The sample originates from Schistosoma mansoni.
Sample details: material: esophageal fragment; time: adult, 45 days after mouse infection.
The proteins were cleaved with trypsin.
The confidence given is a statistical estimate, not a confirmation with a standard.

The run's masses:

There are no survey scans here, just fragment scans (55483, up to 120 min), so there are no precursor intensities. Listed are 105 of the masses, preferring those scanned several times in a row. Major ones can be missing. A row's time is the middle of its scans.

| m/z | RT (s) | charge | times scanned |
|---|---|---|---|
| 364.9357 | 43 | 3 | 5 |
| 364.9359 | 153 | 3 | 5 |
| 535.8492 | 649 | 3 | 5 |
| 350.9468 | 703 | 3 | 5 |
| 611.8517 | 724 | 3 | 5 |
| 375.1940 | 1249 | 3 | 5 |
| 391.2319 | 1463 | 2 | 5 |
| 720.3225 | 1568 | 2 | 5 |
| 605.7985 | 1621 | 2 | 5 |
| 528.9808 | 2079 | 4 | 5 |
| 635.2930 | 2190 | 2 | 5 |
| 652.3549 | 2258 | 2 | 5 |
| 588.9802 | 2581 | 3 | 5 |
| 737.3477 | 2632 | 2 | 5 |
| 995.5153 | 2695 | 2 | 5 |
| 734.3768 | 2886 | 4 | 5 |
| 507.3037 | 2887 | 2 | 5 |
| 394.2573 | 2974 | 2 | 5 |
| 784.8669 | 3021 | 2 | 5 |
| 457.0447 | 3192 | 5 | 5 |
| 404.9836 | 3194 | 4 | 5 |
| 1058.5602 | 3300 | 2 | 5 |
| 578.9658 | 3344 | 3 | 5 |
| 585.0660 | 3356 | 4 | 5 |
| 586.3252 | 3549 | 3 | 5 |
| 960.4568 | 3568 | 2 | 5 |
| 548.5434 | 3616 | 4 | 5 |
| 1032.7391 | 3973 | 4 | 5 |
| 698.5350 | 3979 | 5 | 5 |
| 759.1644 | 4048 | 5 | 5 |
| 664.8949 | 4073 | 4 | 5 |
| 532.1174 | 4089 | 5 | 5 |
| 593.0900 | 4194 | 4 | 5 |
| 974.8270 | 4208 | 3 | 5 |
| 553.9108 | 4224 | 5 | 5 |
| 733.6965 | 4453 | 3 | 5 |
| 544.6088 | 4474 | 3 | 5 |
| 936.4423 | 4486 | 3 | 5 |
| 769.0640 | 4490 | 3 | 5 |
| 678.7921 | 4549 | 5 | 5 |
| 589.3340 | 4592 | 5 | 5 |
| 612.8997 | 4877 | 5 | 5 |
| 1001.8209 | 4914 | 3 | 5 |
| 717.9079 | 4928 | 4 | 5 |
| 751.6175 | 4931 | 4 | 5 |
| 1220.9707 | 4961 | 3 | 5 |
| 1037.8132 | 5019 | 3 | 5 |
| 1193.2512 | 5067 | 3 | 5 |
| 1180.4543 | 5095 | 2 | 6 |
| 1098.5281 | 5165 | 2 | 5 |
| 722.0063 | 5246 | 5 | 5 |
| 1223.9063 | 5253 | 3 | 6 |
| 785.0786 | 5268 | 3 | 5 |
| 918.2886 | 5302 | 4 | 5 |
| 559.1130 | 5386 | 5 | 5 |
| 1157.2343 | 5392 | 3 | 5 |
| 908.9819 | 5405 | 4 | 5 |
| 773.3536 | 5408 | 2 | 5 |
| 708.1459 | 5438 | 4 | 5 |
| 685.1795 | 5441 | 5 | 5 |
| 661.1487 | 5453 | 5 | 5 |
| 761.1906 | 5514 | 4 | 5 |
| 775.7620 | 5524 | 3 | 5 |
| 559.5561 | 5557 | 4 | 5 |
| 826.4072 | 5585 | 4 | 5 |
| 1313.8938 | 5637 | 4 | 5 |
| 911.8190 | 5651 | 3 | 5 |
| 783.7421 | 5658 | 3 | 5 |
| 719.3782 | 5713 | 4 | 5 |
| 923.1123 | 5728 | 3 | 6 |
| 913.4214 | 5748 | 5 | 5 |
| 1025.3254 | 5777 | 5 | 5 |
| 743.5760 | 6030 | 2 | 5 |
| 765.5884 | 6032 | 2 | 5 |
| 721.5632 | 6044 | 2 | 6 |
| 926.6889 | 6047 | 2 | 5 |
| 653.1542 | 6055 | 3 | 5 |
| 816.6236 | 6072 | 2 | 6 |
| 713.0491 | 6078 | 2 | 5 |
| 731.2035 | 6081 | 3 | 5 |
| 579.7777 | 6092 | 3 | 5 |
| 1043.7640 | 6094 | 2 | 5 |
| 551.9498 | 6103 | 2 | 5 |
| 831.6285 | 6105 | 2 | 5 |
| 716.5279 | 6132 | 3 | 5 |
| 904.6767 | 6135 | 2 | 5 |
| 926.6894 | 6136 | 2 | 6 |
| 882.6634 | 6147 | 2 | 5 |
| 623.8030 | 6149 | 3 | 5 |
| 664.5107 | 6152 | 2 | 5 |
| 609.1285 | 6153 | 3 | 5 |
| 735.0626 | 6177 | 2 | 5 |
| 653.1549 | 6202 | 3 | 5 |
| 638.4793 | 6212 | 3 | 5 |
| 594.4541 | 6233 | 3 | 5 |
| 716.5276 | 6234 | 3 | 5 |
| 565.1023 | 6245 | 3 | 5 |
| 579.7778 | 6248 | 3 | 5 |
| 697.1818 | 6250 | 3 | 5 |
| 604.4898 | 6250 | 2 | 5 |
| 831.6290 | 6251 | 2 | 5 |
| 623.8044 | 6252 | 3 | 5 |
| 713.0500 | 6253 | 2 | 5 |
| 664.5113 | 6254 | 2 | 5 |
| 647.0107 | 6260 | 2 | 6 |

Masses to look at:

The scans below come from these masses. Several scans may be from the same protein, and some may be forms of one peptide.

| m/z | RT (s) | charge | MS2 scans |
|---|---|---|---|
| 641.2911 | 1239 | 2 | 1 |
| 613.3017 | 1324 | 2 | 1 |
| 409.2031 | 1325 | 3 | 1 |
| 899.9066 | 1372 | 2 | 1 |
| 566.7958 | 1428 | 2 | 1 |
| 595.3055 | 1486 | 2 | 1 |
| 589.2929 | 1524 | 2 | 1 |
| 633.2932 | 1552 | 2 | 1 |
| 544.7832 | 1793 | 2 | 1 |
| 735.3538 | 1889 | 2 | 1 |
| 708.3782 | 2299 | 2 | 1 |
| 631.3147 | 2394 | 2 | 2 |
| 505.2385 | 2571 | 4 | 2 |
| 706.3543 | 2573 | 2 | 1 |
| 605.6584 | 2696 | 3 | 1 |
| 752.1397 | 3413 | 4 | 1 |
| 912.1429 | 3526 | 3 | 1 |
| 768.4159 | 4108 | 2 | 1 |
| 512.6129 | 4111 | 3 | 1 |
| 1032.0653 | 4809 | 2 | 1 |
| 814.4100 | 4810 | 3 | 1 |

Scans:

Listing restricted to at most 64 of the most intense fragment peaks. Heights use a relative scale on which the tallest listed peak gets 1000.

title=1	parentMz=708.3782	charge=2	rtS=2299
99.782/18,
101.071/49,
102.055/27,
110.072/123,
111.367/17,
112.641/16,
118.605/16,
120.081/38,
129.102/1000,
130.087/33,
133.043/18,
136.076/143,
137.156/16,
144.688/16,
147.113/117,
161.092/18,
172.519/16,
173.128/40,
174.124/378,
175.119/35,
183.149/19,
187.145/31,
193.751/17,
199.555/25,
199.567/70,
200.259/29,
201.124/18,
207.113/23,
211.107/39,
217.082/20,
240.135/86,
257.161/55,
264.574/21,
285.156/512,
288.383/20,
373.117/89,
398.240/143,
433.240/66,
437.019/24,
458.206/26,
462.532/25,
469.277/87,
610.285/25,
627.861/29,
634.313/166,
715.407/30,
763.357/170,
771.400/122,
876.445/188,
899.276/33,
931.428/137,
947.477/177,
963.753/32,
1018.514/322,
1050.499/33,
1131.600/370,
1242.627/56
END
Top candidate: (cam)-VQLAALESNSQAK - likely
Source protein: Major vault protein (A0A5K4F4G0), if the peptide is right
Peak annotations: imm Q at 101.07, imm E at 102.06, a1 at 129.10, y1-NH3 at 130.09, y1 at 147.11, y2-NH3 at 201.12, internal ES at 217.08, a2 at 257.16, b2 at 285.16, b3 at 398.24, y4 at 433.24, b4 at 469.28, y6 at 634.31, y7 at 763.36, y8 at 876.45, y9 at 947.48, y10 at 1018.51, y11 at 1131.60, y12-NH3 at 1242.63

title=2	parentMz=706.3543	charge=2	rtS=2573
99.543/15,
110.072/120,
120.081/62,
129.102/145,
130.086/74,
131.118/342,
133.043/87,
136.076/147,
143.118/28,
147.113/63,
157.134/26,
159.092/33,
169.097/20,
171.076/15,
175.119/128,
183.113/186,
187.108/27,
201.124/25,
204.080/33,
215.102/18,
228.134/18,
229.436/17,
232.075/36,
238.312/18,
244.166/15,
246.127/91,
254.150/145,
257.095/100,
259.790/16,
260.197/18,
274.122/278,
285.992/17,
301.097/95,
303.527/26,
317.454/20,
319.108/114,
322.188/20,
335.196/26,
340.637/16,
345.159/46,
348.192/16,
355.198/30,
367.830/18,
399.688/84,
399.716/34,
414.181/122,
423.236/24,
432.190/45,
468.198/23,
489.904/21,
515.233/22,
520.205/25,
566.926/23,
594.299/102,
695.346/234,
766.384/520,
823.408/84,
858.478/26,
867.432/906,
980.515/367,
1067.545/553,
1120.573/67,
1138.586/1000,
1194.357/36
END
Top candidate: LC(cam)ASLTATGNTFR - confident
Source protein: Sorting nexin, putative (A0A3Q0KSM7)
Peak annotations: imm F at 120.08, imm C(cam) at 133.04, y1 at 175.12, internal SL-H2O at 183.11, internal SL at 201.12, internal C(cam)A-CO at 204.08, internal C(cam)A at 232.08, a2 at 246.13, b2 at 274.12, internal C(cam)AS-H2O at 301.10, internal C(cam)AS at 319.11, y2 at 322.19, b3 at 345.16, b4-H2O at 414.18, y3 at 423.24, b4 at 432.19, y5 at 594.30, y6 at 695.35, y7 at 766.38, y8 at 867.43, y9 at 980.52, y10 at 1067.55, y11-H2O at 1120.57, y11 at 1138.59

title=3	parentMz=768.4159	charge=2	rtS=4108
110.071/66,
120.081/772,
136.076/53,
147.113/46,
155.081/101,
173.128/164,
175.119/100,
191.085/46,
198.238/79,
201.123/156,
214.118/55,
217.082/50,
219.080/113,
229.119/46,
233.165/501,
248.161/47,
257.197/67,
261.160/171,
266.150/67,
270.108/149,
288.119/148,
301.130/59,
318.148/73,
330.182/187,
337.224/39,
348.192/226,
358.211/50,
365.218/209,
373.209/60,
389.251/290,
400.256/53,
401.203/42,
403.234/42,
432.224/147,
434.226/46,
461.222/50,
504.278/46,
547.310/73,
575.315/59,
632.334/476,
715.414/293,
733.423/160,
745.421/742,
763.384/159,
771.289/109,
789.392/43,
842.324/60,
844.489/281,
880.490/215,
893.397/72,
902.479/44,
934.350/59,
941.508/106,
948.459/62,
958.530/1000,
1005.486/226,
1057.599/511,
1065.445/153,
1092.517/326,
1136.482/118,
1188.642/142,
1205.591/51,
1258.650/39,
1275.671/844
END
Top candidate: FISMVNVLGADTLR - confident
Source protein: Major vault protein (A0A5K4F4G0)
Peak annotations: imm F at 120.08, internal IS-CO at 173.13, y1 at 175.12, internal SM-CO at 191.09, internal IS at 201.12, internal VN at 214.12, internal DT at 217.08, internal SM at 219.08, a2 at 233.17, b2 at 261.16, internal SMV at 318.15, b3-H2O at 330.18, b3 at 348.19, y3 at 389.25, b4-H2O at 461.22, y4 at 504.28, y5 at 575.32, y6 at 632.33, y7 at 745.42, y8 at 844.49, y9-NH3 at 941.51, y9 at 958.53, y10 at 1057.60, y11 at 1188.64, y12-NH3 at 1258.65, y12 at 1275.67
Looks chimeric with: ATDLAGDGSWMHYL (2+), giving b3 at 288.12, b4 at 401.20, y3 at 432.22, y7 at 893.40, y9 at 1065.45, y10 at 1136.48

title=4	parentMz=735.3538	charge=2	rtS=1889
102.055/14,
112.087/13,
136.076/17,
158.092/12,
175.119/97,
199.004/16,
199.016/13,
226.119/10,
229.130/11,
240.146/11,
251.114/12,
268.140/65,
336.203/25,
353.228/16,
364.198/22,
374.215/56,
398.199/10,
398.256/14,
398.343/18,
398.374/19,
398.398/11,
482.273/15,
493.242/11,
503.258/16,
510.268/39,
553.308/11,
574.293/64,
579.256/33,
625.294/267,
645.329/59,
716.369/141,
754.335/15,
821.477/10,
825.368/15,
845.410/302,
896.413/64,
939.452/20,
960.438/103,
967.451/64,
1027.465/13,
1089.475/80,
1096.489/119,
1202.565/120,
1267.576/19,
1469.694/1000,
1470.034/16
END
Top candidate: (pyro)-QRIEDEAAAEQAR - confident
Source protein: Major vault protein (A0A5K4F4G0)
Peak annotations: imm E at 102.06, imm R-NH3 at 112.09, y1-NH3 at 158.09, y1 at 175.12, y2-NH3 at 229.13, a2 at 240.15, b2-NH3 at 251.11, b2 at 268.14, a3 at 353.23, b3-NH3 at 364.20, y3 at 374.22, a4 at 482.27, b4-NH3 at 493.24, y4 at 503.26, b4 at 510.27, y5 at 574.29, b5 at 625.29, y6 at 645.33, y7 at 716.37, b6 at 754.34, b7 at 825.37, y8 at 845.41, b8 at 896.41, a9 at 939.45, y9 at 960.44, b9 at 967.45, y10 at 1089.48, b10 at 1096.49, y11 at 1202.57, precursor at 1469.69

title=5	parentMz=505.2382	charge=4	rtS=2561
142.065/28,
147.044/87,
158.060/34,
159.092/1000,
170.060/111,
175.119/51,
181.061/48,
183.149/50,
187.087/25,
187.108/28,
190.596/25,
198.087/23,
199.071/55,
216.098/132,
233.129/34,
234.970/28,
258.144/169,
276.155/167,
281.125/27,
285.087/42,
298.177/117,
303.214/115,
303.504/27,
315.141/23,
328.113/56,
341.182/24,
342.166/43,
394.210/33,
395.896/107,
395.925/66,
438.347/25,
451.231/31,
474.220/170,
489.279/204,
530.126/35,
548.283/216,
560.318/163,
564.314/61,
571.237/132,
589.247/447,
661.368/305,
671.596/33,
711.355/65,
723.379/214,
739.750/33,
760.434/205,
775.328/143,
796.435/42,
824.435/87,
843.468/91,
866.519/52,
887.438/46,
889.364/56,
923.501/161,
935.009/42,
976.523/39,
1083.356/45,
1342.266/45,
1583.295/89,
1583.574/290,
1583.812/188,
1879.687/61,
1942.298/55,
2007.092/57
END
Top candidate: not identified

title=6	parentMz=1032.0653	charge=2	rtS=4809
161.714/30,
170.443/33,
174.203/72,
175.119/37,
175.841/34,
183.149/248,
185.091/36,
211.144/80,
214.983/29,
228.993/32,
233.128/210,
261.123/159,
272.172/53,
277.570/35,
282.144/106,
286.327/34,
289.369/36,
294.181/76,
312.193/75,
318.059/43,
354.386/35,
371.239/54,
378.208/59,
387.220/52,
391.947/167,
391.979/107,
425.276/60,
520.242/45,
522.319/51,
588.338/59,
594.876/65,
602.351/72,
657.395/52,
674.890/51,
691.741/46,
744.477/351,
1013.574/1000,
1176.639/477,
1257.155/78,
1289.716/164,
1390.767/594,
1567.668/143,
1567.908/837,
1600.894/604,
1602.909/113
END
Top candidate: TTPYPITLYPGDLLFVPR - confident
Source protein: Putative dachshund homolog (G4VDY8)
Peak annotations: y1 at 175.12, internal PI-CO at 183.15, b2-H2O at 185.09, internal PI at 211.14, internal PY-CO at 233.13, internal PY at 261.12, y2 at 272.17, b3-H2O at 282.14, internal PIT-H2O at 294.18, internal PIT at 312.19, y3 at 371.24, internal PITL at 425.28, internal PITLY at 588.34, y6 at 744.48, y9 at 1013.57, y10 at 1176.64, y11 at 1289.72, y12 at 1390.77, y14 at 1600.89

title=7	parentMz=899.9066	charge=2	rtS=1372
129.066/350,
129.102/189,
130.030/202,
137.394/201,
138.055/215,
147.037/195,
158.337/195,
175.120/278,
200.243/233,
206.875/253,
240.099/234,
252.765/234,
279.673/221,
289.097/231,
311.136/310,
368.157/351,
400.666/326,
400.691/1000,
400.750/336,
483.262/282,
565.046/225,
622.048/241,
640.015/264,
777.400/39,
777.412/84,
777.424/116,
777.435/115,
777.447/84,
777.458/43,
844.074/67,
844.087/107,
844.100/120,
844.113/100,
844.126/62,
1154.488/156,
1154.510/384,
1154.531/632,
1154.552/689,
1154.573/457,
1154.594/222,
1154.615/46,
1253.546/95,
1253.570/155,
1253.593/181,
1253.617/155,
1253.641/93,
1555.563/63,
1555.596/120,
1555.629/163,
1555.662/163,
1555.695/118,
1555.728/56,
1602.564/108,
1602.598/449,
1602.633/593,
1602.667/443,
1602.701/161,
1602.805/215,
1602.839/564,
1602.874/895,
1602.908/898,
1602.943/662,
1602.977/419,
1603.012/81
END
Top candidate: unidentified

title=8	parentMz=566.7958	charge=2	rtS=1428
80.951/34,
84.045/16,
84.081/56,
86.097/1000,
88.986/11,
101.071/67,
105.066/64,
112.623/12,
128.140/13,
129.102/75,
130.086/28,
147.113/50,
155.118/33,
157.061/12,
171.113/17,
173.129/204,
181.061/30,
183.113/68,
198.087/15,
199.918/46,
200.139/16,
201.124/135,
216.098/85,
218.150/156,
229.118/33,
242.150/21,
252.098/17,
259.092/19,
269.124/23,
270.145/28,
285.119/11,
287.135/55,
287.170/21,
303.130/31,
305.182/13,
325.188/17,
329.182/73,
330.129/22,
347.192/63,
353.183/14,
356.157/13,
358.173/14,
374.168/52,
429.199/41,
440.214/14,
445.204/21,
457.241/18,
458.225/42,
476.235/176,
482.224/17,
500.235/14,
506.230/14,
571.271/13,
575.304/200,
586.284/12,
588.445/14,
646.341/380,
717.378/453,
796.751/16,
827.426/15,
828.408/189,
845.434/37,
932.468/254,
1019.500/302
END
Top candidate: ISSQAAVEEAK - confident
Source protein: Major vault protein (A0A5K4F4G0)
Peak annotations: imm E-H2O at 84.05, imm K-NH3 at 84.08, imm L/I at 86.10, imm Q at 101.07, y1-H2O at 129.10, y1-NH3 at 130.09, y1 at 147.11, internal AV at 171.11, a2 at 173.13, b2-H2O at 183.11, internal SQ-H2O at 198.09, y2-H2O at 200.14, b2 at 201.12, internal SQ at 216.10, y2 at 218.15, internal VE at 229.12, internal AAV at 242.15, internal EE at 259.09, internal SQA-H2O at 269.12, b3-H2O at 270.15, internal SSQ-H2O at 285.12, internal SQA at 287.14, internal SSQ at 303.13, y3-H2O at 329.18, internal EEA at 330.13, y3 at 347.19, internal SQAA at 358.17, internal SSQA at 374.17, internal AVEE at 429.20, y4-H2O at 458.23, y4 at 476.24, y5 at 575.30, y6 at 646.34, y7 at 717.38, y8-H2O at 827.43, y8-NH3 at 828.41, y8 at 845.43, y9 at 932.47, y10 at 1019.50

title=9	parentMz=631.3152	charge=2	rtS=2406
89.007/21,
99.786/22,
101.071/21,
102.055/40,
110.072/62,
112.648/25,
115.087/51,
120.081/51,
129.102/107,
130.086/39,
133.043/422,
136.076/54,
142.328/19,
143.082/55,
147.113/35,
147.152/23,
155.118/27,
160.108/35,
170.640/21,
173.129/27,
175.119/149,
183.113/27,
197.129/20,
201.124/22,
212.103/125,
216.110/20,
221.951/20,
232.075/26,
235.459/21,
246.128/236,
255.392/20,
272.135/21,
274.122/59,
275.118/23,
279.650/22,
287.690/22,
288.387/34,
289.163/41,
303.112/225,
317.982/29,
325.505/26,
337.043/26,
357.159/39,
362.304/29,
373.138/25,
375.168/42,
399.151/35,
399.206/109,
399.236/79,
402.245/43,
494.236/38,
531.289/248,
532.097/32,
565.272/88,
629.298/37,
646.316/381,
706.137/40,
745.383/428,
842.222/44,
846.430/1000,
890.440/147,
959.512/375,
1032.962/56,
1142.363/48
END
Top candidate: AAC(cam)LTVDELNR - confident
Source protein: Sorting nexin, putative (A0A3Q0KSM7)
Peak annotations: imm E at 102.06, a2 at 115.09, imm C(cam) at 133.04, b2 at 143.08, internal TV-CO at 173.13, y1 at 175.12, internal TV-H2O at 183.11, internal TV at 201.12, internal AC(cam) at 232.08, internal C(cam)L-CO at 246.13, y2-NH3 at 272.14, internal C(cam)L at 274.12, a3 at 275.12, y2 at 289.16, b3 at 303.11, internal C(cam)LT-H2O at 357.16, internal C(cam)LT at 375.17, y3 at 402.25, y4 at 531.29, y5 at 646.32, y6 at 745.38, y7 at 846.43, y8 at 959.51

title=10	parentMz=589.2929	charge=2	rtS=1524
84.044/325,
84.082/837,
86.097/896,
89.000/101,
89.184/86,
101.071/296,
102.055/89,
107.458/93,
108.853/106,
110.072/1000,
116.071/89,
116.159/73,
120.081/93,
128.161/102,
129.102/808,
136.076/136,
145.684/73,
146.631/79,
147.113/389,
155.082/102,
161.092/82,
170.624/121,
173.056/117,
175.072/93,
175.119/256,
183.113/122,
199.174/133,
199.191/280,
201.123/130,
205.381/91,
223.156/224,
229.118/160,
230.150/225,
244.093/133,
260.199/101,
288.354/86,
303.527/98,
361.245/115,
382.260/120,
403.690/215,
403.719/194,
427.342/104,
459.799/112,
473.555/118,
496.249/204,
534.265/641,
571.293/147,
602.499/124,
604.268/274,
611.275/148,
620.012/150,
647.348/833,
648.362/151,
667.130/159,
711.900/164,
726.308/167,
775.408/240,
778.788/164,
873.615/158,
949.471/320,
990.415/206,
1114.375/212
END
Top candidate: LDSSQISANSR - probable
Source protein: Ig-like domain-containing protein (A0A3Q0KTG1)
Peak annotations: imm Q-NH3 at 84.04, imm L/I at 86.10, imm Q at 101.07, y1 at 175.12, a2 at 201.12, b2 at 229.12, y5 at 534.27, y6 at 647.35, y7 at 775.41, y9 at 949.47

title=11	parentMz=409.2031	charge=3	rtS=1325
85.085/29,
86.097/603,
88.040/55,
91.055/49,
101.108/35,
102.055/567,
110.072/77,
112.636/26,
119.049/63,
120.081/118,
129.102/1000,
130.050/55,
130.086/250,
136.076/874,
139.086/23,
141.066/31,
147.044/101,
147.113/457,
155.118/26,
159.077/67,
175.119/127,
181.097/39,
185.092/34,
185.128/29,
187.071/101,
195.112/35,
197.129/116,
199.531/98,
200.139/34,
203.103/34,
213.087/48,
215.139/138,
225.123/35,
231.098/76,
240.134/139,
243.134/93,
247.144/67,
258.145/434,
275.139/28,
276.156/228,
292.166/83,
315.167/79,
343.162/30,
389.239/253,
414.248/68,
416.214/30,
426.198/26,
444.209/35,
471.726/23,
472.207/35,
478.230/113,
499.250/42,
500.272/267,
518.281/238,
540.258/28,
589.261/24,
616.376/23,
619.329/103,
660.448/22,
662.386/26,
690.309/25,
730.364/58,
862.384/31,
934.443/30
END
Top candidate: YKADETEIEK - confident
Source protein: Major vault protein (A0A5K4F4G0)
Peak annotations: imm L/I at 86.10, imm D at 88.04, imm K at 101.11, imm E at 102.06, y1-H2O at 129.10, y1-NH3 at 130.09, imm Y at 136.08, y1 at 147.11, internal AD-CO at 159.08, internal AD at 187.07, internal KA at 200.14, internal ET-CO at 203.10, internal ET-H2O at 213.09, internal EI-CO at 215.14, internal EI-H2O at 225.12, internal ET at 231.10, internal EI at 243.13, y2-H2O at 258.15, b2-NH3 at 275.14, y2 at 276.16, b2 at 292.17, internal KAD at 315.17, y3 at 389.24, internal KADE at 444.21, b4 at 478.23, y4-H2O at 500.27, y4 at 518.28, b5-H2O at 589.26, y5 at 619.33, b6-H2O at 690.31, y6-H2O at 730.36, y8 at 934.44

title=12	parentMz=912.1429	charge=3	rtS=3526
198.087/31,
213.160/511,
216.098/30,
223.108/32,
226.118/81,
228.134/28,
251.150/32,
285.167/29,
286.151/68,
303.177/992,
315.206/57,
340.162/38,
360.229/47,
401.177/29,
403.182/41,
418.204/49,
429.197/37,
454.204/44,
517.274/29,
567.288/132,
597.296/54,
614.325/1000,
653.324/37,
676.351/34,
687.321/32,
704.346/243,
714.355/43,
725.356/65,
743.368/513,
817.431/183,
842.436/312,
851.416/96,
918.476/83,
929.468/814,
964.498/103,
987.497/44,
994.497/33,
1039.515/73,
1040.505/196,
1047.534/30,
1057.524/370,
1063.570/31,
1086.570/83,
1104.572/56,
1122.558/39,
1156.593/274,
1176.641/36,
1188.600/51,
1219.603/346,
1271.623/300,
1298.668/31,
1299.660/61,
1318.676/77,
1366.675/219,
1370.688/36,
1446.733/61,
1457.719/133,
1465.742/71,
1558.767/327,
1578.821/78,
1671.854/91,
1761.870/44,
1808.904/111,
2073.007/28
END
Top candidate: LVFPQNNLHITSVDVQSVEPVDQR - confident
Source protein: Major vault protein (A0A5K4F4G0)
Peak annotations: internal QS-H2O at 198.09, b2 at 213.16, internal QS at 216.10, internal PQ at 226.12, internal NL at 228.13, internal LH at 251.15, y2-H2O at 285.17, y2-NH3 at 286.15, y2 at 303.18, internal PQN at 340.16, b3 at 360.23, y3-NH3 at 401.18, internal TSVD at 403.18, y3 at 418.20, internal PQNN at 454.20, y4 at 517.27, internal PQNNL at 567.29, y5-NH3 at 597.30, y5 at 614.33, internal PQNNLH at 704.35, y6-H2O at 725.36, y6 at 743.37, y7 at 842.44, y8 at 929.47, y9-H2O at 1039.52, y9-NH3 at 1040.51, y9 at 1057.52, b9 at 1063.57, y10 at 1156.59, b10 at 1176.64, y11 at 1271.62, y12 at 1370.69, y13 at 1457.72, y14 at 1558.77, b14 at 1578.82, y15 at 1671.85, y16 at 1808.90

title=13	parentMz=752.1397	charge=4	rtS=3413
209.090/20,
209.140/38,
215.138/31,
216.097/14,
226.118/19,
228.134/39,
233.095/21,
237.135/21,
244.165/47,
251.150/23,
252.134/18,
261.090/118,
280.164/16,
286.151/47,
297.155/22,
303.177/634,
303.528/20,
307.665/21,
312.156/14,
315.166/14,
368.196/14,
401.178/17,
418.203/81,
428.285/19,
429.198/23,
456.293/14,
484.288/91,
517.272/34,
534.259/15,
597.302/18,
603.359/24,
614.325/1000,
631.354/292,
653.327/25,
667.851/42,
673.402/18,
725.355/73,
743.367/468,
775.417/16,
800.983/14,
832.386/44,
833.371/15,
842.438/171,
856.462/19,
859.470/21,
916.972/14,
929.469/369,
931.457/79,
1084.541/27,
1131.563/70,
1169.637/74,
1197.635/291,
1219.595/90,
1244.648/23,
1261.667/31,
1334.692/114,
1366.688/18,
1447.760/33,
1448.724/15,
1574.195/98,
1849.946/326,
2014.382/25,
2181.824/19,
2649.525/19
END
Against scan 12, the neutral mass is about 271.12 Da heavier. The peaks in common include that scan's y2, y3, y4, y5, y6, y7 and y8. Moved by the same mass: that scan's b2 to 484.29 (b4 here), b3 to 631.35 (b5 here), b9 to 1334.69 (b11 here), b10 to 1447.76 (b12 here), b14 to 1849.95 (b16 here).
Top candidate: DRLVFPQNNLHITSVDVQSVEPVDQR - confident
Source protein: Major vault protein (A0A5K4F4G0)
Peak annotations: internal IT at 215.14, internal QS at 216.10, internal PQ at 226.12, internal NL at 228.13, internal LH at 251.15, y2-NH3 at 286.15, internal VQS-H2O at 297.16, y2 at 303.18, y5^2+ at 307.67, internal PVD at 312.16, internal VQS at 315.17, b3-NH3 at 368.20, y3-NH3 at 401.18, y3 at 418.20, a4 at 456.29, b4 at 484.29, y4 at 517.27, b9-NH3^2+ at 534.26, y5-NH3 at 597.30, a5 at 603.36, y5 at 614.33, b5 at 631.35, b11^2+ at 667.85, y6-H2O at 725.36, y6 at 743.37, y7 at 842.44, b7 at 856.46, b16-NH3^2+ at 916.97, y8 at 929.47, b9 at 1084.54, a10 at 1169.64, b10 at 1197.64, b11 at 1334.69, b12 at 1447.76, b16 at 1849.95

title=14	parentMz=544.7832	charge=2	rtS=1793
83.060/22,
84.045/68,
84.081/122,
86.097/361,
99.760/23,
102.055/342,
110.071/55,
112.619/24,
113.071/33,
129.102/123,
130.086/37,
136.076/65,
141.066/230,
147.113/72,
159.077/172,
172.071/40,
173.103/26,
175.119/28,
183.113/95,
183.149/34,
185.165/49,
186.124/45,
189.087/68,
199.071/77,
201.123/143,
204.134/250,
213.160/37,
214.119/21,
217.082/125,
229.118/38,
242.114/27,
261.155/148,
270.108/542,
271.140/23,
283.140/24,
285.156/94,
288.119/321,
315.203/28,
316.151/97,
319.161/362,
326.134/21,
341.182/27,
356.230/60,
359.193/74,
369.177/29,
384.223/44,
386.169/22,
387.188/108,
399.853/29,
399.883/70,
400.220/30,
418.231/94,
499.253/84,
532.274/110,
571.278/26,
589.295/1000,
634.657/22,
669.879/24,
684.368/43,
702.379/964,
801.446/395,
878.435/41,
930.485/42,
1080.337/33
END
Top candidate: ASEVLGNVDGK - confident
Source protein: Major vault protein (A0A5K4F4G0)
Peak annotations: imm E-H2O at 84.05, imm K-NH3 at 84.08, imm L/I at 86.10, imm E at 102.06, y1-H2O at 129.10, y1-NH3 at 130.09, b2-H2O at 141.07, y1 at 147.11, b2 at 159.08, internal GN at 172.07, internal VL-CO at 185.17, y2-H2O at 186.12, internal SE-CO at 189.09, internal SE-H2O at 199.07, internal EV-CO at 201.12, y2 at 204.13, internal VL at 213.16, internal NV at 214.12, internal SE at 217.08, internal EV at 229.12, b3-H2O at 270.11, internal GNV at 271.14, internal LGN at 285.16, b3 at 288.12, internal SEV at 316.15, y3 at 319.16, a4 at 359.19, b4-H2O at 369.18, internal VLGN at 384.22, internal GNVD at 386.17, b4 at 387.19, y4-H2O at 400.22, y4 at 418.23, y5 at 532.27, y6-H2O at 571.28, y6 at 589.30, y7-H2O at 684.37, y7 at 702.38, y8 at 801.45, y9 at 930.49

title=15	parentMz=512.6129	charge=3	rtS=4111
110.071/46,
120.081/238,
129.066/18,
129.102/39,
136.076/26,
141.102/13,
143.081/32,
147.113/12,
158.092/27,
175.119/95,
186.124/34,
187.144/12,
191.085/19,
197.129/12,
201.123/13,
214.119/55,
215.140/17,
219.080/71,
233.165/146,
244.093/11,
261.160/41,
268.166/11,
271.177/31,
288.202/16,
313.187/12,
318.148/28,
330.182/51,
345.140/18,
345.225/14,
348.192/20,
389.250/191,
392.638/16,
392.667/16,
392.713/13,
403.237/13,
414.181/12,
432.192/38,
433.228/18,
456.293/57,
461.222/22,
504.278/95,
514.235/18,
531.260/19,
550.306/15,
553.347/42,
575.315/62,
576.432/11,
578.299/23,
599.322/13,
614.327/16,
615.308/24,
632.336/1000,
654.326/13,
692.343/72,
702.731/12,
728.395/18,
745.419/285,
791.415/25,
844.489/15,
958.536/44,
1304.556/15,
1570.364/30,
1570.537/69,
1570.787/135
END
The same neutral mass as scan 3, at another charge and at about the same time. Shared peaks include that scan's y1, y3, y4, y5, y6, y7, y8 and y9.
Top candidate: FISMVNVLGADTLR - confident
Source protein: Major vault protein (A0A5K4F4G0)
Peak annotations: imm F at 120.08, internal GA at 129.07, y1-NH3 at 158.09, y1 at 175.12, y3-H2O^2+ at 186.12, internal TL-CO at 187.14, internal SM-CO at 191.09, internal TL-H2O at 197.13, internal IS at 201.12, internal VN at 214.12, internal TL at 215.14, internal SM at 219.08, a2 at 233.17, internal GAD at 244.09, b2 at 261.16, y2-NH3 at 271.18, y2 at 288.20, internal VNV at 313.19, internal SMV at 318.15, b3-H2O at 330.18, internal GADT at 345.14, b3 at 348.19, y3 at 389.25, internal SMVN at 432.19, b4-H2O at 461.22, y4 at 504.28, a5 at 550.31, y5 at 575.32, b5 at 578.30, y6-H2O at 614.33, y6-NH3 at 615.31, y6 at 632.34, b6 at 692.34, y7-NH3 at 728.40, y7 at 745.42, b7 at 791.42, y8 at 844.49, y9 at 958.54

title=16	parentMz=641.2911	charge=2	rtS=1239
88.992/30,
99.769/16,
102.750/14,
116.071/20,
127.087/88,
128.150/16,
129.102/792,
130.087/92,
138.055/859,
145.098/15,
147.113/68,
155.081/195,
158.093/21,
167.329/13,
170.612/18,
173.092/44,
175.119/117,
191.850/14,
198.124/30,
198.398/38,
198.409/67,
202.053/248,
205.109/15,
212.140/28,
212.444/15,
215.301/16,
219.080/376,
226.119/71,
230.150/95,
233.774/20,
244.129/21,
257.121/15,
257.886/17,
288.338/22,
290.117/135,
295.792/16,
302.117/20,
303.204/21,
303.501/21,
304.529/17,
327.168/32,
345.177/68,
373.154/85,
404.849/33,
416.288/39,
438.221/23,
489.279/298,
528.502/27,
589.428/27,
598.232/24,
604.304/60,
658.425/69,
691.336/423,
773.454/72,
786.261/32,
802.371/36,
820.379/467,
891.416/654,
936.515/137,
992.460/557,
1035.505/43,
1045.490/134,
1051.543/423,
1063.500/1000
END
Top candidate: AM(ox)ATAESDNSLR - confident
Source protein: Major vault protein (A0A5K4F4G0)
Peak annotations: internal AT-CO at 145.10, b2-CH4SO at 155.08, y1-NH3 at 158.09, internal AT at 173.09, y1 at 175.12, b2 at 219.08, b3-CH4SO at 226.12, internal ATA at 244.13, b3 at 290.12, b4-CH4SO at 327.17, b4-H2O at 373.15, y4 at 489.28, y5 at 604.30, y6 at 691.34, y7-H2O at 802.37, y7 at 820.38, y8 at 891.42, y9 at 992.46, y10-H2O at 1045.49, y10 at 1063.50
Looks chimeric with: TKDYDKNLGVK (2+), giving y1 at 147.11, b2 at 230.15, y3 at 303.20, b3 at 345.18, y4 at 416.29, y6 at 658.43, y7 at 773.45, y8 at 936.52, b9 at 1035.51, y9 at 1051.54

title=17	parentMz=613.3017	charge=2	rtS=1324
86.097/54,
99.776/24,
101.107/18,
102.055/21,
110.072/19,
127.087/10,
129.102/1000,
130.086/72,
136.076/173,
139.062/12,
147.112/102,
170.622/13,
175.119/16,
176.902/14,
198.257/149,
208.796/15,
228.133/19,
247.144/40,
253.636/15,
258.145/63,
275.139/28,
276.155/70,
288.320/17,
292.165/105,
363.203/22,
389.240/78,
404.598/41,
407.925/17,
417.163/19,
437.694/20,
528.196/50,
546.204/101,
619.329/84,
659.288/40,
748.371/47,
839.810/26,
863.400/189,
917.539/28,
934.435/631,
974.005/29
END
The same neutral mass as scan 11, in a different charge state and at about the same time. The peaks in common include scan 11's b2, y1, y2, y3, y5 and y8.
Top candidate: YKADETEIEK - confident
Source protein: Major vault protein (A0A5K4F4G0)
Peak annotations: imm L/I at 86.10, imm K at 101.11, imm E at 102.06, y1-H2O at 129.10, y1-NH3 at 130.09, imm Y at 136.08, y1 at 147.11, y2-H2O at 258.15, b2-NH3 at 275.14, y2 at 276.16, b2 at 292.17, b3 at 363.20, y3 at 389.24, internal ADET at 417.16, y5 at 619.33, y6 at 748.37, y7 at 863.40, y8 at 934.44

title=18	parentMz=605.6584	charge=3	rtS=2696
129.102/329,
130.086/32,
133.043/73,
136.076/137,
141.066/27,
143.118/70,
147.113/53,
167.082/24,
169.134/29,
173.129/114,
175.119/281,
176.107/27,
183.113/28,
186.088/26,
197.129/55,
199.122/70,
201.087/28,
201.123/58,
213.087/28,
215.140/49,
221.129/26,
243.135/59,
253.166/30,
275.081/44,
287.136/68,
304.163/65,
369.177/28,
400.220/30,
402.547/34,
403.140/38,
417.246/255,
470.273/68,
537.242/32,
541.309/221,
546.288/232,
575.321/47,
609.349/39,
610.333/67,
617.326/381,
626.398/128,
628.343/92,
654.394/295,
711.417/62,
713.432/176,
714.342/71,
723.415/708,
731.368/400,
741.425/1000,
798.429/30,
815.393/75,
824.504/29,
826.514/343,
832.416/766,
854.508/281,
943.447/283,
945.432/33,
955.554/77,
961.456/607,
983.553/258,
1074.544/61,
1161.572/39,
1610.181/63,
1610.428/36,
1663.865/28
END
Top candidate: LRAEALSIETNAELER - confident
Source protein: Major vault protein (A0A5K4F4G0)
Peak annotations: internal LS-CO at 173.13, y1 at 175.12, internal LS-H2O at 183.11, internal NA at 186.09, internal AE at 201.09, internal LS at 201.12, internal IE-CO at 215.14, internal IE at 243.14, b2-NH3 at 253.17, y2-NH3 at 287.14, y2 at 304.16, y3-NH3 at 400.22, y3 at 417.25, b4 at 470.27, b5 at 541.31, y4 at 546.29, y5 at 617.33, a6 at 626.40, b6 at 654.39, a7 at 713.43, y6-NH3 at 714.34, b7-H2O at 723.42, y6 at 731.37, b7 at 741.43, y7-NH3 at 815.39, a8 at 826.51, y7 at 832.42, b8 at 854.51, y8-H2O at 943.45, a9 at 955.55, y8 at 961.46, b9 at 983.55, y9 at 1074.54, y10 at 1161.57

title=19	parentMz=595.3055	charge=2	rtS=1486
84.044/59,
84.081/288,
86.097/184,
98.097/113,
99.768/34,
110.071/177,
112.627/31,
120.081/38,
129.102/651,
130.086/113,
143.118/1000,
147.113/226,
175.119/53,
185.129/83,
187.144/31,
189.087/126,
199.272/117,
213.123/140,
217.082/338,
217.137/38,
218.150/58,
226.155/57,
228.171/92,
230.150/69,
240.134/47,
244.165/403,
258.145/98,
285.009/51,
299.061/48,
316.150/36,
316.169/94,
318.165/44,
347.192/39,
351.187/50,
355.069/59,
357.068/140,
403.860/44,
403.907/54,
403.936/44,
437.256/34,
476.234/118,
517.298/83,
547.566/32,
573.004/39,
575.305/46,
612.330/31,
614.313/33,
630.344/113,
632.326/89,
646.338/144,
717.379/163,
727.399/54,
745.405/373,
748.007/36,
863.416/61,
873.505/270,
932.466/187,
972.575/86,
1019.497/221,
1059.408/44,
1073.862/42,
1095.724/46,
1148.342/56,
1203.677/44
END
Relative to scan 8, the neutral mass is about 57.02 Da heavier. Recurring here: scan 8's y2, y3, y4, y5, y6, y7, y9 and y10. Shifted by that mass: scan 8's b2 to 258.15.
Top candidate: (cam)-ISSQAAVEEAK - probable
Source protein: Major vault protein (A0A5K4F4G0)
Peak annotations: imm E-H2O at 84.04, imm K-NH3 at 84.08, imm L/I at 86.10, y1-H2O at 129.10, y1-NH3 at 130.09, a1 at 143.12, y1 at 147.11, y2 at 218.15, a2 at 230.15, b2-H2O at 240.13, b2 at 258.15, y3 at 347.19, y4 at 476.23, y5 at 575.31, y6 at 646.34, y7 at 717.38, y9 at 932.47, y10 at 1019.50

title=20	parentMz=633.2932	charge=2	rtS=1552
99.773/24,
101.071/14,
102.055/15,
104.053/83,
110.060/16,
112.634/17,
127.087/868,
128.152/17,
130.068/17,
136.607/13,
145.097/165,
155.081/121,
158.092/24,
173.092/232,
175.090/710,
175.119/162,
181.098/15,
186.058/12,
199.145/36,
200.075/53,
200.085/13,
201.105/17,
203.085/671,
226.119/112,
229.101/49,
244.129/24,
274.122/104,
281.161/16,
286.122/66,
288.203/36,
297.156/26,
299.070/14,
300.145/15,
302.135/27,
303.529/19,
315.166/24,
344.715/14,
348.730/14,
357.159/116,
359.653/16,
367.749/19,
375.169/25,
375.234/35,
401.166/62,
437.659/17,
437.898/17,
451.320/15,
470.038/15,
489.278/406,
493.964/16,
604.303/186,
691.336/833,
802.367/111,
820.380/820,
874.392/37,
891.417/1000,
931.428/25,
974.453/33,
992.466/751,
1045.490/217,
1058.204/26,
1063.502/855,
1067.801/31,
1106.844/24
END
Against scan 16, this peptide measures about 16.00 Da lighter. The peaks in common include that scan's y1, y4, y5, y6, y7, y8, y9 and y10. Moved by the same mass: scan 16's b2 to 203.09, b3 to 274.12.
Top candidate: AMATAESDNSLR - confident
Source protein: Major vault protein (A0A5K4F4G0)
Peak annotations: imm E at 102.06, imm M at 104.05, internal AT-CO at 145.10, internal AT-H2O at 155.08, y1-NH3 at 158.09, internal AT at 173.09, a2 at 175.09, y1 at 175.12, b2 at 203.09, internal ATA-H2O at 226.12, internal ATA at 244.13, b3 at 274.12, y2 at 288.20, internal NSL-H2O at 297.16, internal TAE at 302.14, internal NSL at 315.17, b4-H2O at 357.16, b4 at 375.17, y3 at 375.23, y4 at 489.28, y5 at 604.30, y6 at 691.34, y7-H2O at 802.37, y7 at 820.38, y8-NH3 at 874.39, y8 at 891.42, y9-H2O at 974.45, y9 at 992.47, y10-H2O at 1045.49, y10 at 1063.50

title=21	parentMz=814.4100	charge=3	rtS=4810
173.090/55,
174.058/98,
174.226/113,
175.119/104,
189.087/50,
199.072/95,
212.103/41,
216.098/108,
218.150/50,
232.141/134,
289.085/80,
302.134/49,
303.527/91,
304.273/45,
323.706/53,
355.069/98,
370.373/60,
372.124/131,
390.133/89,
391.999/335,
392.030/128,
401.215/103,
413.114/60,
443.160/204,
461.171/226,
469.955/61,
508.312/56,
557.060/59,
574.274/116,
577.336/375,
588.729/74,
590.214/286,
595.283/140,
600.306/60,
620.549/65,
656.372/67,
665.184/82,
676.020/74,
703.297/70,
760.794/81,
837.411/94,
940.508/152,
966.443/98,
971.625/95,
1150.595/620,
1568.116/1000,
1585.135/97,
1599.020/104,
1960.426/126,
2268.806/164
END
Top candidate: (ac)-MDTAEILLSQFPNPQHPYVAK - probable
Source protein: Putative dachshund homolog (G4VDY8)
Peak annotations: b1 at 174.06, y2 at 218.15, b2 at 289.09, internal TAE at 302.13, b3-H2O at 372.12, b3 at 390.13, b4-H2O at 443.16, b4 at 461.17, internal PNPQH at 574.27, y5 at 577.34, b5 at 590.21, b6 at 703.30, y10 at 1150.60

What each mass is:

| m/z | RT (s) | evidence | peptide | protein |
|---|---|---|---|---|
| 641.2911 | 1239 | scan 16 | AM(ox)ATAESDNSLR | Major vault protein (A0A5K4F4G0) |
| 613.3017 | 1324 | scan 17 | YKADETEIEK | Major vault protein (A0A5K4F4G0) |
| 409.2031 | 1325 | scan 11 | YKADETEIEK | Major vault protein (A0A5K4F4G0) |
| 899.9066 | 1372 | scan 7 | unknown | - |
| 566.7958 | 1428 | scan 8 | ISSQAAVEEAK | Major vault protein (A0A5K4F4G0) |
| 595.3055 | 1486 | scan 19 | (cam)-ISSQAAVEEAK | Major vault protein (A0A5K4F4G0) |
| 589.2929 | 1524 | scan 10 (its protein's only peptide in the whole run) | LDSSQISANSR | Ig-like domain-containing protein (A0A3Q0KTG1) (rests on one peptide) |
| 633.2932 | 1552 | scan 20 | AMATAESDNSLR | Major vault protein (A0A5K4F4G0) |
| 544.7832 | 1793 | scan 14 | ASEVLGNVDGK | Major vault protein (A0A5K4F4G0) |
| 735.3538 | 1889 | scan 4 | (pyro)-QRIEDEAAAEQAR | Major vault protein (A0A5K4F4G0) |
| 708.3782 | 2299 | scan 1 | (cam)-VQLAALESNSQAK (uncertain) | Major vault protein (A0A5K4F4G0), if the peptide is right |
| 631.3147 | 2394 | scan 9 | AAC(cam)LTVDELNR | Sorting nexin, putative (A0A3Q0KSM7) |
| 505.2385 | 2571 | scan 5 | unknown | - |
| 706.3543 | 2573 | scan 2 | LC(cam)ASLTATGNTFR | Sorting nexin, putative (A0A3Q0KSM7) |
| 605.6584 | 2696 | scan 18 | LRAEALSIETNAELER | Major vault protein (A0A5K4F4G0) |
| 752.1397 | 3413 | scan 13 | DRLVFPQNNLHITSVDVQSVEPVDQR | Major vault protein (A0A5K4F4G0) |
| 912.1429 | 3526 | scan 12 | LVFPQNNLHITSVDVQSVEPVDQR | Major vault protein (A0A5K4F4G0) |
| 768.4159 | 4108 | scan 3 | FISMVNVLGADTLR | Major vault protein (A0A5K4F4G0) |
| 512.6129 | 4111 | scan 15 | FISMVNVLGADTLR | Major vault protein (A0A5K4F4G0) |
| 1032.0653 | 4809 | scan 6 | TTPYPITLYPGDLLFVPR | Putative dachshund homolog (G4VDY8) |
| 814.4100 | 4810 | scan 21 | (ac)-MDTAEILLSQFPNPQHPYVAK | Putative dachshund homolog (G4VDY8) |

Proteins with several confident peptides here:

- Scans 2 and 9: 2 peptides of Sorting nexin, putative (A0A3Q0KSM7). These scans cover residues 399-411 and 450-460 of its 534 residues.
- Scans 3, 4, 8, 11, 12, 13, 14, 15, 16, 17, 18, 19 and 20: 9 peptides of Major vault protein (A0A5K4F4G0). These scans cover residues 623-648, 690-702, 734-760, 782-791, 794-819 and 860-870 of its 870 residues. Scan 1 may belong here too.
- Scans 6 and 21: 2 peptides of Putative dachshund homolog (G4VDY8). These scans cover residues 1-21 and 208-225 of its 396 residues.